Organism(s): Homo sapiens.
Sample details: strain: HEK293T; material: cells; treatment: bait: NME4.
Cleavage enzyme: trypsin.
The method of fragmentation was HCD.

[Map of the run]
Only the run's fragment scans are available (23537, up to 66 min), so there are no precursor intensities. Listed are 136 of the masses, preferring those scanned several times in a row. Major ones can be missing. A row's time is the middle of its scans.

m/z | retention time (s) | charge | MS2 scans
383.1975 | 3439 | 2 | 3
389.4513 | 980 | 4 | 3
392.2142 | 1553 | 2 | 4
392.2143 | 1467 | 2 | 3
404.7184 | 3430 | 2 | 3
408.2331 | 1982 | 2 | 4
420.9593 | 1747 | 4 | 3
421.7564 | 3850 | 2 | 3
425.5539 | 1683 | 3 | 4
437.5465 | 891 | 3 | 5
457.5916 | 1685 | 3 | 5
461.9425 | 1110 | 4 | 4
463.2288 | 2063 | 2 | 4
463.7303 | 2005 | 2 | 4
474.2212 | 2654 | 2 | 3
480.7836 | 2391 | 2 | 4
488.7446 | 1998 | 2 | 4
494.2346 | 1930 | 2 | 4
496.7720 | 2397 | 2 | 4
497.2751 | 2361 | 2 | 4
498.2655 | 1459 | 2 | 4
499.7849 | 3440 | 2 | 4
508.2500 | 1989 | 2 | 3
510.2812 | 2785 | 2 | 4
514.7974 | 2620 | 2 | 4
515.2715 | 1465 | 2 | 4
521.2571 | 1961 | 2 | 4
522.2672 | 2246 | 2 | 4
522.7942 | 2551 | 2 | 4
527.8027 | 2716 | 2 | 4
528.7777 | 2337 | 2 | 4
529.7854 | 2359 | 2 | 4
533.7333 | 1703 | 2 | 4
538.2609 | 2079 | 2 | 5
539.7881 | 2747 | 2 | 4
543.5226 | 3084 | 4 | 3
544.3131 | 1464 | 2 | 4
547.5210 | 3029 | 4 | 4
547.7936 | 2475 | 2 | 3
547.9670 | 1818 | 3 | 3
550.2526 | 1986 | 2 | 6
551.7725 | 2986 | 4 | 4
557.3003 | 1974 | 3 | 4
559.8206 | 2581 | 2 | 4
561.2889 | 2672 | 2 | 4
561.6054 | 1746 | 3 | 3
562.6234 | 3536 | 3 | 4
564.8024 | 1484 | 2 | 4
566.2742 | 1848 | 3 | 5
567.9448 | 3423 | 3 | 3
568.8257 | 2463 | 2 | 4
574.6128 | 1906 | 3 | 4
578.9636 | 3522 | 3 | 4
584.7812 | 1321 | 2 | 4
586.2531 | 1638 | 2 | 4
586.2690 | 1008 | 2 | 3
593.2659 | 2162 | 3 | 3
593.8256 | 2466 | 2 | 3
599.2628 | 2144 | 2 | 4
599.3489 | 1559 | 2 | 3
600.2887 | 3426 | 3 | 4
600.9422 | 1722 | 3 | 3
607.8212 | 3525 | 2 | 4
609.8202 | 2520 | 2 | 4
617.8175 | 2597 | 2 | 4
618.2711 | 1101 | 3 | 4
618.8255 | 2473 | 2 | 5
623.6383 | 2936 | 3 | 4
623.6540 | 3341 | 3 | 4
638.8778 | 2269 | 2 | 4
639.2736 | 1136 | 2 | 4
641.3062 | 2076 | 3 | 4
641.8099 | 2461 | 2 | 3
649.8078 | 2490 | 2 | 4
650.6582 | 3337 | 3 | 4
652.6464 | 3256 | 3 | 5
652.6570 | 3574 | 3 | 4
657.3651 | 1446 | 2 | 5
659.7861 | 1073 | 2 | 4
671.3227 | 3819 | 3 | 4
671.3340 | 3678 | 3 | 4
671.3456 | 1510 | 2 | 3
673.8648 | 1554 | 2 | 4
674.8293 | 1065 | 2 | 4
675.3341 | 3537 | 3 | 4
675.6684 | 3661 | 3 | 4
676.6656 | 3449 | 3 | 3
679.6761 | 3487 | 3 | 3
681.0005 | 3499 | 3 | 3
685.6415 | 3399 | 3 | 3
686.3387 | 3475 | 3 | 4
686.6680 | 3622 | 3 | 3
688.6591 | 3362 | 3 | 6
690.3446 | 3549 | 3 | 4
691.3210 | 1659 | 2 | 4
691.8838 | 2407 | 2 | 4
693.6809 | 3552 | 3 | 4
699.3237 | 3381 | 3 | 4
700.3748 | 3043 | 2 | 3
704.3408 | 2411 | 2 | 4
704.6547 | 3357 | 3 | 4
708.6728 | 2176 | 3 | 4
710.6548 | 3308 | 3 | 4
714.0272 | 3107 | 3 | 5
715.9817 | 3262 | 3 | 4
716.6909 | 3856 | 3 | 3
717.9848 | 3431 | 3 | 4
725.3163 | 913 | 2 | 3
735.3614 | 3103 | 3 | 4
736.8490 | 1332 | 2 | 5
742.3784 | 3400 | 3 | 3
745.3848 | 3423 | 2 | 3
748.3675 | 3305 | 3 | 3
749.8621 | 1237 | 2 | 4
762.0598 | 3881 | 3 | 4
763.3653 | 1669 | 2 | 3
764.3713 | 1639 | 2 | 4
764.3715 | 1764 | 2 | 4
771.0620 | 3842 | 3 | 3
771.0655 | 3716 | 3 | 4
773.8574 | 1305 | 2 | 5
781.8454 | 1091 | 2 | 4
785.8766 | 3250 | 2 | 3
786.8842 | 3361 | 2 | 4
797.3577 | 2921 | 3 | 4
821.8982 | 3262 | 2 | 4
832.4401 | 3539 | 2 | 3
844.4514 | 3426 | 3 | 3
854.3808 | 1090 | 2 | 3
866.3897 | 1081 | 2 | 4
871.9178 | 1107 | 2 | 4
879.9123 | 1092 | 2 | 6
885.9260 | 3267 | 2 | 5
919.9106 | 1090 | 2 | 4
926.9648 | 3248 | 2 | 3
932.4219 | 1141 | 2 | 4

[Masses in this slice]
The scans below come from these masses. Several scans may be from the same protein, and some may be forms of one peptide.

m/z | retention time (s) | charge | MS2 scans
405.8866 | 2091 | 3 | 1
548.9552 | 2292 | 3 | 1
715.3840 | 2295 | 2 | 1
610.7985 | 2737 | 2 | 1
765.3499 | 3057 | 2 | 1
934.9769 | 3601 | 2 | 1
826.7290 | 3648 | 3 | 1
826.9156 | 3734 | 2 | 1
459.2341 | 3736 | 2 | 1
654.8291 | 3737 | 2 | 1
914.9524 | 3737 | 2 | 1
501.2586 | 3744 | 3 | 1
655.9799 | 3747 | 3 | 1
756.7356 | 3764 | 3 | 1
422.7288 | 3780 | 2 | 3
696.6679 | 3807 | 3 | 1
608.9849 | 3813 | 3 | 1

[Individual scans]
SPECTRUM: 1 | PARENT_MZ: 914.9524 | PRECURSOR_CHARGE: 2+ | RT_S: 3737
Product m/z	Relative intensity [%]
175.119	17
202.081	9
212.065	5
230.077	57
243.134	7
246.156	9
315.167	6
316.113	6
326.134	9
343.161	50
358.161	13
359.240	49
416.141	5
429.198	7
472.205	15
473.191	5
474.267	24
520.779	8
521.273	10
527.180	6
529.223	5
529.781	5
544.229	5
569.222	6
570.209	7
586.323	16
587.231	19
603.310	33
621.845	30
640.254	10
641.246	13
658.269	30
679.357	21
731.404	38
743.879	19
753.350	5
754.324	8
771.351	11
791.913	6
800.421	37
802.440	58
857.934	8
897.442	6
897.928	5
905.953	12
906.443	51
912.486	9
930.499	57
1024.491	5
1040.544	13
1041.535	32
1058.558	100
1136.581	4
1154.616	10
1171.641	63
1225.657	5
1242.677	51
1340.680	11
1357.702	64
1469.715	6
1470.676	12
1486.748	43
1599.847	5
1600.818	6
Assigned peaks:
- 175.119: y1
- 246.156: y2
- 359.240: y3
- 474.267: y4
- 603.310: y5
- 731.404: y6
- 802.440: y7
- 930.499: y8
- 1058.558: y9
- 529.781: y9^2
- 1171.641: y10
- 586.323: y10^2
- 1242.677: y11
- 621.845: y11^2
- 1357.702: y12
- 679.357: y12^2
- 1486.748: y13
- 743.879: y13^2
- 800.421: y14^2
- 857.934: y15^2
- 230.077: b2
- 343.161: b3
- 472.205: b4
- 587.231: b5
- 658.269: b6
- 771.351: b7
- 1470.676: b13
- 912.486: y8-18
- 1040.544: y9-18
- 1041.535: y9-17
- 520.779: y9-18^2
- 521.273: y9-17^2
- 1154.616: y10-17
- 1225.657: y11-17
- 1340.680: y12-17
- 1469.715: y13-17
- 791.913: y14-17^2
- 212.065: b2-18
- 326.134: b3-17
- 569.222: b5-18
- 570.209: b5-17
- 640.254: b6-18
- 641.246: b6-17
- 754.324: b7-17
- 202.081: a2
- 315.167: a3
- 905.953: precursor-18^2
- 906.443: precursor-17^2
- 243.134: internal LE
- 316.113: internal EDA
- 358.161: internal DLE
- 429.198: internal LEDA
- 473.191: internal DLED
Likeliest peptide: NDLEDALQQAKEDLAR
Estimated confidence: 99%
Other contenders: none close

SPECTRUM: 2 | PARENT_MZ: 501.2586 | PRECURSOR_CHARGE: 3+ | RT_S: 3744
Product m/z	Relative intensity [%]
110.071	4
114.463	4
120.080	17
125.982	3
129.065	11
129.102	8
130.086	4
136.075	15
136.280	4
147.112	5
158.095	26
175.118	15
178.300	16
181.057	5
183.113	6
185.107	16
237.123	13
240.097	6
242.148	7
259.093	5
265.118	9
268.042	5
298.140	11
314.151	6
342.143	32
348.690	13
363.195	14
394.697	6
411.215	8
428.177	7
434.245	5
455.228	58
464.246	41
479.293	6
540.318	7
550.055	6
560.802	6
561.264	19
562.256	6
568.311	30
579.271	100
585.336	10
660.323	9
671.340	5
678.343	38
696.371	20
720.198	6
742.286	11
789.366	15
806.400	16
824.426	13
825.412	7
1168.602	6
Assigned peaks:
- 175.118: y1
- 363.195: y3
- 464.246: y4
- 579.271: y5
- 678.343: y6
- 806.400: y7
- 342.143: b2
- 455.228: b3
- 568.311: b4
- 696.371: b5
- 824.426: b6
- 561.264: y5-18
- 660.323: y6-18
- 789.366: y7-17
- 394.697: y7-18^2
- 185.107: a1
- 314.151: a2
- 540.318: a4
- 242.148: internal LQ
Likeliest peptide: [+26.0157]-WELLQQVDTSTR
Estimated confidence: 90%
Other contenders: none close

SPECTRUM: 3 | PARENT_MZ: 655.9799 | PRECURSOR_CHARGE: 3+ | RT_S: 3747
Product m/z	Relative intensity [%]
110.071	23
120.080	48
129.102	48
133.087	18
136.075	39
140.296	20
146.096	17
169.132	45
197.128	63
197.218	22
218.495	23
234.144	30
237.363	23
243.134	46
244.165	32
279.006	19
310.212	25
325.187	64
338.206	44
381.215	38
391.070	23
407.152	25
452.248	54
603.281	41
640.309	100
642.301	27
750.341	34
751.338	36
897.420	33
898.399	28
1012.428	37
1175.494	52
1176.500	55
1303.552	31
Assigned peaks:
- 234.144: y2
- 381.215: y3
- 452.248: y4
- 640.309: y6
- 897.420: y8
- 1012.428: y9
- 1175.494: y10
- 1303.552: y11
- 750.341: y13^2
- 338.206: b3
- 129.102: y1-18
- 751.338: y7-17
- 197.128: a2
- 310.212: a3
- 243.134: internal IE
- 325.187: internal PVQ
- 407.152: internal QYD
- 120.080: Imm-F
- 136.075: Imm-Y
- 1176.500: y10+i
Likeliest peptide: [-17.0265]-QLIEPVQYDEQGMAFSK
Estimated confidence: 99%
Other contenders: none close

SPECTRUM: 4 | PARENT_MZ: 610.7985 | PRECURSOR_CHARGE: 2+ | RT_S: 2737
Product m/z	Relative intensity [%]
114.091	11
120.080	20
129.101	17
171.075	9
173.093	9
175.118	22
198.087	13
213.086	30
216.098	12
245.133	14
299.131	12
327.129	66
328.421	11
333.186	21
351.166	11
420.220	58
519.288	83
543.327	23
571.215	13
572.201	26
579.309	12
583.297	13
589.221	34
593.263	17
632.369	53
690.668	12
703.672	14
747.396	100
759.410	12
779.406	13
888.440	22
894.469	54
Assigned peaks:
- 175.118: y1
- 333.186: y3
- 420.220: y4
- 519.288: y5
- 632.369: y6
- 747.396: y7
- 894.469: y8
- 213.086: b2
- 327.129: b3
- 589.221: b5
- 571.215: b5-18
- 572.201: b5-17
- 299.131: a3
- 120.080: Imm-F
Likeliest peptide: [+26.0157]-EGNFDIVSGTR
Estimated confidence: 90%
Other contenders: none close

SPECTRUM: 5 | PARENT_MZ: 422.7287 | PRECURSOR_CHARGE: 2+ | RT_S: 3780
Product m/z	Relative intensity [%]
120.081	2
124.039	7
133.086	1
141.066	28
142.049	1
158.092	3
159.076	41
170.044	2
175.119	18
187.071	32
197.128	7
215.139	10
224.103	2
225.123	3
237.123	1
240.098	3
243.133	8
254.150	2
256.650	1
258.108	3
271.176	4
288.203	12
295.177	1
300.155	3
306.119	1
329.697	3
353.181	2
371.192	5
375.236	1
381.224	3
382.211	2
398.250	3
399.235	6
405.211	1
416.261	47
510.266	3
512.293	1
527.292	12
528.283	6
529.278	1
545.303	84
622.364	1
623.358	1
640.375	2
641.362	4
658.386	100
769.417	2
Assigned peaks:
- 175.119: y1
- 288.203: y2
- 416.261: y4
- 545.303: y5
- 658.386: y6
- 329.697: y6^2
- 187.071: b2
- 300.155: b3
- 158.092: y1-17
- 271.176: y2-17
- 398.250: y4-18
- 399.235: y4-17
- 527.292: y5-18
- 640.375: y6-18
- 641.362: y6-17
- 159.076: a2
- 215.139: internal LE-28
- 225.123: internal LE-18
- 240.098: internal EAG-18
- 243.133: internal LE
- 258.108: internal EAG
- 371.192: internal LEAG
Likeliest peptide: [+42.0106]-GSLEAGIR
Estimated confidence: 85%
Other contenders: none close

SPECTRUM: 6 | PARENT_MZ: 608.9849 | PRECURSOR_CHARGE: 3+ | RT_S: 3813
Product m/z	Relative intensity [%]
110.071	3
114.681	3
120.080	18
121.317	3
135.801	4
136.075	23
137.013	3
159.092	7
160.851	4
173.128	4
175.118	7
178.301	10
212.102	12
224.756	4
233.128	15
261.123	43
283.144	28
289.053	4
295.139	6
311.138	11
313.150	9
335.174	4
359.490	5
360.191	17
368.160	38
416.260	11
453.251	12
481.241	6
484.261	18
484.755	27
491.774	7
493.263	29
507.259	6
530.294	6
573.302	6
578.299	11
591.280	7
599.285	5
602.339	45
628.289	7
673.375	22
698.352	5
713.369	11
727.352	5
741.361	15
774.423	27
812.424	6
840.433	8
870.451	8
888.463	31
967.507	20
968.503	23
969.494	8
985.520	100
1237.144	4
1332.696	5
Assigned peaks:
- 175.118: y1
- 416.260: y3
- 602.339: y4
- 673.375: y5
- 774.423: y6
- 888.463: y7
- 985.520: y8
- 493.263: y8^2
- 311.138: b2
- 368.160: b3
- 481.241: b4
- 578.299: b5
- 741.361: b6
- 840.433: b7
- 870.451: y7-18
- 967.507: y8-18
- 968.503: y8-17
- 484.261: y8-18^2
- 484.755: y8-17^2
- 283.144: a2
- 453.251: a4
- 212.102: internal PN
- 233.128: internal PY-28
- 261.123: internal PY
- 295.139: internal PNT-18
- 313.150: internal PNT
- 360.191: internal PYV
- 120.080: Imm-F
- 136.075: Imm-Y
- 159.092: Imm-W
Likeliest peptide: FYGLPYVPNTAWQLR
Estimated confidence: 99%
Other contenders: none close

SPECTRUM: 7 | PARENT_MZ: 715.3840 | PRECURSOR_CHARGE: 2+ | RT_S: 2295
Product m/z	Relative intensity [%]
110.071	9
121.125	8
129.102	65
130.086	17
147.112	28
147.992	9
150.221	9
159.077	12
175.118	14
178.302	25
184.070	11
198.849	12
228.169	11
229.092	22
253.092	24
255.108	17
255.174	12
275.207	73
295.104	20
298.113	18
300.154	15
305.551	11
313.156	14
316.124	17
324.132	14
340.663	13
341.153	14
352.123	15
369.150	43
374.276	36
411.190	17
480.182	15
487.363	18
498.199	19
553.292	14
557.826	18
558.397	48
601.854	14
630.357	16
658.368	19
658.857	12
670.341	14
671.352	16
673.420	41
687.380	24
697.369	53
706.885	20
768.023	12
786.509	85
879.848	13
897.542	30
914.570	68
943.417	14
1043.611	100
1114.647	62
Assigned peaks:
- 147.112: y1
- 275.207: y2
- 374.276: y3
- 487.363: y4
- 558.397: y5
- 673.420: y6
- 786.509: y7
- 914.570: y8
- 1043.611: y9
- 1114.647: y10
- 557.826: y10^2
- 658.368: y13^2
- 229.092: b4
- 316.124: b5
- 943.417: b11
- 129.102: y1-18
- 130.086: y1-17
- 897.542: y8-17
- 298.113: b5-18
- 369.150: b6-18
- 498.199: b7-18
- 159.077: internal SA
- 228.169: internal VK
- 300.154: internal LDA
Likeliest peptide: GGGGSAEQLDALVKK
Estimated confidence: 99%
Other contenders: none close

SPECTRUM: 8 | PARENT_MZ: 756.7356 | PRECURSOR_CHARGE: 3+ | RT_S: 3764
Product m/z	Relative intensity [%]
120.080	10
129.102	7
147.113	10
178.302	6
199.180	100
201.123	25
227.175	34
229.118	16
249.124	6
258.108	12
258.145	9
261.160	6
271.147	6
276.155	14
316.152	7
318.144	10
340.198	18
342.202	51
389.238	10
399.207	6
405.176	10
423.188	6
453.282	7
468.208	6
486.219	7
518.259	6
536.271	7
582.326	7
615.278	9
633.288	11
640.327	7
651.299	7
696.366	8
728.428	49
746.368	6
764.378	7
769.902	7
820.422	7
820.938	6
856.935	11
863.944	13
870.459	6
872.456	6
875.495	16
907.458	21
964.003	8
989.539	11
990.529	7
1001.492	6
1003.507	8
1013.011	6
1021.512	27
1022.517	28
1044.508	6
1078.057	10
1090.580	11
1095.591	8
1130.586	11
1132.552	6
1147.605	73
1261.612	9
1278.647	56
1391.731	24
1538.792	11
Assigned peaks:
- 147.113: y1
- 276.155: y2
- 389.238: y3
- 728.428: y6
- 875.495: y7
- 989.539: y8
- 1090.580: y9
- 1147.605: y10
- 1278.647: y11
- 1391.731: y12
- 696.366: y12^2
- 1538.792: y13
- 769.902: y13^2
- 820.422: y14^2
- 863.944: y15^2
- 907.458: y16^2
- 964.003: y17^2
- 1021.512: y18^2
- 1078.057: y19^2
- 227.175: b2
- 342.202: b3
- 129.102: y1-18
- 258.145: y2-18
- 1130.586: y10-17
- 1261.612: y11-17
- 199.180: a2
- 201.123: internal LS
- 229.118: internal LD
- 249.124: internal TF
- 261.160: internal FL
- 316.152: internal DLS
- 340.198: internal PNK
- 423.188: internal SSTF
- 453.282: internal PNKI
- 582.326: internal PNKIE
- 120.080: Imm-F
Likeliest peptide: ILDLSSTFLMGTNFPNKIEK
Estimated confidence: 99%
Other contenders: none close

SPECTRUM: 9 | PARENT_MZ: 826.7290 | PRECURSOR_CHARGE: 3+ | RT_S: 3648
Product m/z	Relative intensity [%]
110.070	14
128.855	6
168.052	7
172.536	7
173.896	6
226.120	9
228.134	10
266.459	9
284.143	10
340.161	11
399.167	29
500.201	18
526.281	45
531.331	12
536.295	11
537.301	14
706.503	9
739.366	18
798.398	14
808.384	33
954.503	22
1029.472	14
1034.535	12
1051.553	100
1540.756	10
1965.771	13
Assigned peaks:
- 531.331: y5
- 954.503: y8
- 1051.553: y9
- 526.281: y9^2
- 228.134: b2
- 1029.472: b9
- 1034.535: y9-17
- 226.120: internal PQ
- 340.161: internal NPQ
- 399.167: internal PWD
Likeliest peptide: LNPQNSEVM[+15.9949]PWDPPYYSGVIR
Estimated confidence: 90%
Other contenders: none close

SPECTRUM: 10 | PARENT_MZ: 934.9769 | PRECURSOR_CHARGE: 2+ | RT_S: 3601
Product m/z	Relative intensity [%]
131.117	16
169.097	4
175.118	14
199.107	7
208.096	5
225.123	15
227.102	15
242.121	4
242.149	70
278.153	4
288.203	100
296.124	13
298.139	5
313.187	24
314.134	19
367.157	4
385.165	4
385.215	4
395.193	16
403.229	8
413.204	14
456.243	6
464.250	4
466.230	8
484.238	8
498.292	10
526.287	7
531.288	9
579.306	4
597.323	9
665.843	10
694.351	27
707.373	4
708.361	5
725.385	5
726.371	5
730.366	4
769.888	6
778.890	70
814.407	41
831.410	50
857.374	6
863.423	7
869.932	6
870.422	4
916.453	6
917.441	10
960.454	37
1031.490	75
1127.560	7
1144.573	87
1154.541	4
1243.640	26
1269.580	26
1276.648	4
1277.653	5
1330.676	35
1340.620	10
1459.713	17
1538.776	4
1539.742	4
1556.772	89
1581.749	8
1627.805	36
Assigned peaks: none
Likeliest peptide: no reliable match

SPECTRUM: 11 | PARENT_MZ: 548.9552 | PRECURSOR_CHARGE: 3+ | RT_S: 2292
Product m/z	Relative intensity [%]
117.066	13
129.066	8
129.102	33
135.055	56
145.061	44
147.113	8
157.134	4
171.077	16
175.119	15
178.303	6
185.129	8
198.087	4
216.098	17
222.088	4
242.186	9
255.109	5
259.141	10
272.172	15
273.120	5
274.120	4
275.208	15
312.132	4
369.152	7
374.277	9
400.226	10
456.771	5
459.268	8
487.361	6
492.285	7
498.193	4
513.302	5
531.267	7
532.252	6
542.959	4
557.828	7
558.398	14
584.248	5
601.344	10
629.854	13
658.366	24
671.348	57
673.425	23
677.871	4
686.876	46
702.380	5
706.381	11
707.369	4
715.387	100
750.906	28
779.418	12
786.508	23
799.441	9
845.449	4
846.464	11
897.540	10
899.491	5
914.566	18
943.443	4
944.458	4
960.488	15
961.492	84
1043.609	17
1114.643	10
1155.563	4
Compared with scan 7, the neutral mass is about 215.09 Da heavier. The peaks in common include that scan's y5, y6, y7, y8, y9, y10, y10^2 and y13^2.
Assigned peaks:
- 147.113: y1
- 275.208: y2
- 374.277: y3
- 487.361: y4
- 558.398: y5
- 673.425: y6
- 786.508: y7
- 914.566: y8
- 1043.609: y9
- 1114.643: y10
- 557.828: y10^2
- 601.344: y11^2
- 629.854: y12^2
- 658.366: y13^2
- 686.876: y14^2
- 715.387: y15^2
- 750.906: y16^2
- 779.418: y17^2
- 145.061: b2
- 216.098: b3
- 273.120: b4
- 129.102: y1-18
- 897.540: y8-17
- 513.302: y9-18^2
- 677.871: y14-18^2
- 706.381: y15-18^2
- 198.087: b3-18
- 255.109: b4-18
- 312.132: b5-18
- 369.152: b6-18
- 584.248: b9-18
- 117.066: a2
- 542.959: precursor-18^3
- 129.066: internal GA
- 157.134: internal AL-28
- 185.129: internal AL
Likeliest peptide: SGAGGGGSAEQLDALVKK
Estimated confidence: 99%
Other contenders: none close

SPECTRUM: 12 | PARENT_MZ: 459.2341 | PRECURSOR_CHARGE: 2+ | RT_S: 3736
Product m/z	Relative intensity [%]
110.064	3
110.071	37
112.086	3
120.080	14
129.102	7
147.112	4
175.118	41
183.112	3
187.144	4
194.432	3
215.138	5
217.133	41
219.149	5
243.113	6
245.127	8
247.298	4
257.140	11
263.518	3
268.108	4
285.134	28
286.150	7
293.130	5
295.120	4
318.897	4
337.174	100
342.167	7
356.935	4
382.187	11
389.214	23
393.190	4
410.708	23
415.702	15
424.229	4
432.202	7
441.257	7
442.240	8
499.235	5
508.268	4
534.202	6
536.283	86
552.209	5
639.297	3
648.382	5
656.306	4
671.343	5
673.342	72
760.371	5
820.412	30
Assigned peaks:
- 175.118: y1
- 389.214: y3
- 536.283: y4
- 673.342: y5
- 337.174: y5^2
- 820.412: y6
- 410.708: y6^2
- 245.127: b2
- 382.187: b3
- 217.133: a2
- 257.140: internal FH-28
- 285.134: internal FH
- 432.202: internal FHF
- 110.071: Imm-H
- 112.086: Imm-R-17
- 120.080: Imm-F
Likeliest peptide: PFHFVDR
Estimated confidence: 98%
Other contenders: none close

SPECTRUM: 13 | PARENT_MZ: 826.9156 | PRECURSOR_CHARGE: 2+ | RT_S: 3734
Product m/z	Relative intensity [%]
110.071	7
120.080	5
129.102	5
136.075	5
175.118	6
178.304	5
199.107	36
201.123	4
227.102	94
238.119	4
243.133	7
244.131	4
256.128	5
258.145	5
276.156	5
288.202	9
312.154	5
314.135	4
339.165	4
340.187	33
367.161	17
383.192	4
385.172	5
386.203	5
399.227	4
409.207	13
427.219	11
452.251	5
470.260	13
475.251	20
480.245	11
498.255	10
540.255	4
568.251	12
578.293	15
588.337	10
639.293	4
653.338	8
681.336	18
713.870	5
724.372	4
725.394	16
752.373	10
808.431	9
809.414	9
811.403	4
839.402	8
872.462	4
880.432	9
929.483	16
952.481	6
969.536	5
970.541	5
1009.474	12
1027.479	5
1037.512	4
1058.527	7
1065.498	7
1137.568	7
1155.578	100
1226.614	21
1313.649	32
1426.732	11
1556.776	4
Assigned peaks:
- 276.156: y2
- 475.251: y4
- 588.337: y5
- 725.394: y6
- 872.462: y7
- 929.483: y8
- 1058.527: y9
- 1155.578: y10
- 578.293: y10^2
- 1226.614: y11
- 1313.649: y12
- 1426.732: y13
- 713.870: y13^2
- 227.102: b2
- 340.187: b3
- 427.219: b4
- 498.255: b5
- 1065.498: b10
- 129.102: y1-18
- 258.145: y2-18
- 386.203: y3-18
- 1137.568: y10-18
- 409.207: b4-18
- 480.245: b5-18
- 199.107: a2
- 399.227: a4
- 470.260: a5
- 201.123: internal LS
- 238.119: internal SAP-18
- 243.133: internal EL
- 256.128: internal SAP
- 385.172: internal SAPE
- 568.251: internal PEGFH
- 681.336: internal PEGFHI
- 110.071: Imm-H
- 120.080: Imm-F
Likeliest peptide: PELSAPEGFHIAQEK
Estimated confidence: 99%
Other contenders: none close

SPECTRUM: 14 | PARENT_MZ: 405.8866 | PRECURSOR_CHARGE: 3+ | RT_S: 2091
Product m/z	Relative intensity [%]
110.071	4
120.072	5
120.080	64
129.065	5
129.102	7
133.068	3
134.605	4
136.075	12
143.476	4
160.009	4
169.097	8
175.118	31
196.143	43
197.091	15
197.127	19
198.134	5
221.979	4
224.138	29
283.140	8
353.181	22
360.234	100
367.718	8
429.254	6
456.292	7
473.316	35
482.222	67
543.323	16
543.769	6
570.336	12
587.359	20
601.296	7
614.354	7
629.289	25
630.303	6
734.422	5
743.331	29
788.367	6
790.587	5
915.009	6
Assigned peaks:
- 175.118: y1
- 360.234: y3
- 473.316: y4
- 587.359: y5
- 734.422: y6
- 367.718: y6^2
- 353.181: b3
- 482.222: b4
- 629.289: b5
- 743.331: b6
- 456.292: y4-17
- 570.336: y5-17
- 224.138: b2-18
- 601.296: a5
- 120.080: Imm-F
Likeliest peptide: QIE[-18.0106]EFNIGKR
Estimated confidence: 45%
Other contenders: QIEE[-18.0106]FNIGKR, 40%

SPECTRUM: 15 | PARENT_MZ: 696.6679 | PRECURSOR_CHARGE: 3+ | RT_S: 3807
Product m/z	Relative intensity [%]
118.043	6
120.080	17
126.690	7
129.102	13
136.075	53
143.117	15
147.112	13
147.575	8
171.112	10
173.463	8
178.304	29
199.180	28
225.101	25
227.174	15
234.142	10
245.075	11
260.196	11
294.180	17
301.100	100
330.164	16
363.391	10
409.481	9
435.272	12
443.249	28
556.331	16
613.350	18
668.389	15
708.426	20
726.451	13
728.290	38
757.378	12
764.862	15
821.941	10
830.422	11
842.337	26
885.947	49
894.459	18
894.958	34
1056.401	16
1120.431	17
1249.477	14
Assigned peaks:
- 147.112: y1
- 294.180: y2
- 728.290: y6
- 842.337: y7
- 1120.431: y9
- 1249.477: y10
- 227.174: b2
- 443.249: b4
- 556.331: b5
- 726.451: b7
- 129.102: y1-18
- 708.426: b7-18
- 199.180: a2
- 330.164: internal LTD
- 120.080: Imm-F
- 136.075: Imm-Y
Likeliest peptide: LLTDILGIEDYNGDM[+15.9949]DFK
Estimated confidence: 99%
Other contenders: none close

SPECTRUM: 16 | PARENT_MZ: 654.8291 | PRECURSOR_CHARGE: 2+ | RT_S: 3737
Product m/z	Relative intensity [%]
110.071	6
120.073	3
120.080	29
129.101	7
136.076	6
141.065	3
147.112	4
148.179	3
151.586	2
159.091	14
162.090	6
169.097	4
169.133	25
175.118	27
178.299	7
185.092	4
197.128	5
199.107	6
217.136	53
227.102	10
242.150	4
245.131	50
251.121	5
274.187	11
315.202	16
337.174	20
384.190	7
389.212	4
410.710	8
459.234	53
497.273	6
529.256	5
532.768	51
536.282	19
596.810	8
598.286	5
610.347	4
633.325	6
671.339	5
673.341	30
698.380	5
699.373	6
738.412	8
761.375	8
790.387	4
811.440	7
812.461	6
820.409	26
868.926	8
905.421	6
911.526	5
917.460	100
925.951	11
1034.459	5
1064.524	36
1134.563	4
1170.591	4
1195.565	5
Against scan 12, this peptide measures about 391.19 Da heavier. The peaks in common include scan 12's y1, y3, y4, y5, y5^2, y6 and y6^2.
Assigned peaks:
- 175.118: y1
- 389.212: y3
- 536.282: y4
- 673.341: y5
- 337.174: y5^2
- 820.409: y6
- 410.710: y6^2
- 917.460: y7
- 459.234: y7^2
- 1064.524: y8
- 532.768: y8^2
- 1195.565: y9
- 598.286: y9^2
- 245.131: b2
- 217.136: a2
- 529.256: internal FPFH
- 110.071: Imm-H
- 120.080: Imm-F
Likeliest peptide: LMFPFHFVDR
Estimated confidence: 99%
Other contenders: none close

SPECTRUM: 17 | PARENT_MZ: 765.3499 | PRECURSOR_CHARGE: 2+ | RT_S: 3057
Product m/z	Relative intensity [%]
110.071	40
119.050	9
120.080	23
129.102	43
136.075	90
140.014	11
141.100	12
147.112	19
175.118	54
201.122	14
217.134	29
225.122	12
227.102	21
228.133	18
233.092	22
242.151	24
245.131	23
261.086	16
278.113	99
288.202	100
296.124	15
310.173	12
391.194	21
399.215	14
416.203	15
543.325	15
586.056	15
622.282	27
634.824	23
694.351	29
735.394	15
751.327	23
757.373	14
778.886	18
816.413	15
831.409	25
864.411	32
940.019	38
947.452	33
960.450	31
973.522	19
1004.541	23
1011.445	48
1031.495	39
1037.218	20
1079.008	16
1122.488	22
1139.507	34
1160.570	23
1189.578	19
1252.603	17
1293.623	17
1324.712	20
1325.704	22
Assigned peaks:
- 147.112: y1
- 622.282: y6
- 751.327: y7
- 864.411: y8
- 1011.445: y9
- 1139.507: y10
- 1252.603: y11
- 278.113: b2
- 391.194: b3
- 129.102: y1-18
- 947.452: y9-64
- 1122.488: y10-17
- 261.086: b2-17
- 136.075: Imm-Y
Likeliest peptide: YNLQM[+15.9949]LEAEGSMK
Estimated confidence: 99%
Other contenders: none close

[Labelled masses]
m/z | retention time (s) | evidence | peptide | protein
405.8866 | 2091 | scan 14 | QIE[-18.0106]EFNIGKR (site uncertain) | MRPS9
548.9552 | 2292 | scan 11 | SGAGGGGSAEQLDALVKK | GLRX5
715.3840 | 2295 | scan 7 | GGGGSAEQLDALVKK | GLRX5
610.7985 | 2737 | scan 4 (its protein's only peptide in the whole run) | [+26.0157]-EGNFDIVSGTR | DPM1 (rests on one peptide)
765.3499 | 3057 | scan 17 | YNLQM[+15.9949]LEAEGSMK | FLAD1
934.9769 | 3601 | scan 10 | unassigned | -
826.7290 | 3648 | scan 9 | LNPQNSEVM[+15.9949]PWDPPYYSGVIR | MIPEP
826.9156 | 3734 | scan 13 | PELSAPEGFHIAQEK | MIPEP
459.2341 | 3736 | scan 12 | PFHFVDR | MRPS9
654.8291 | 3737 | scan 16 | LMFPFHFVDR | MRPS9
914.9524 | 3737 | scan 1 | NDLEDALQQAKEDLAR | KRT1 (or a close relative), a contaminant
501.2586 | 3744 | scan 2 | [+26.0157]-WELLQQVDTSTR | KRT1 (or a close relative), a contaminant
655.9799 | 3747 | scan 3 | [-17.0265]-QLIEPVQYDEQGMAFSK | MRPS9
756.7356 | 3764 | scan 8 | ILDLSSTFLMGTNFPNKIEK | MIPEP
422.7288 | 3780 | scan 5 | [+42.0106]-GSLEAGIR | MIPEP
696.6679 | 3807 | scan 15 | LLTDILGIEDYNGDM[+15.9949]DFK | PNPT1
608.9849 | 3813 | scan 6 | FYGLPYVPNTAWQLR | MIPEP

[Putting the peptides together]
- Scans 1 and 2: 2 peptides of Keratin, type II cytoskeletal 1 (KRT1, P04264), a common contaminant. These scans cover residues 212-223 and 445-460 of its 644 residues.
- Scans 3, 12, 14 and 16: 4 peptides of Small ribosomal subunit protein uS9m (MRPS9, P82933). These scans cover residues 77-86, 255-271 and 313-322 of its 396 residues.
- Scans 5, 6, 8, 9 and 13: 5 peptides of Mitochondrial intermediate peptidase (MIPEP, Q99797). These scans cover residues 25-32, 69-83, 212-231, 346-366 and 607-621 of its 713 residues.
- Scans 7 and 11: 2 peptides of Glutaredoxin-related protein 5, mitochondrial (GLRX5, Q86SX6). These scans cover residues 34-51 of its 157 residues.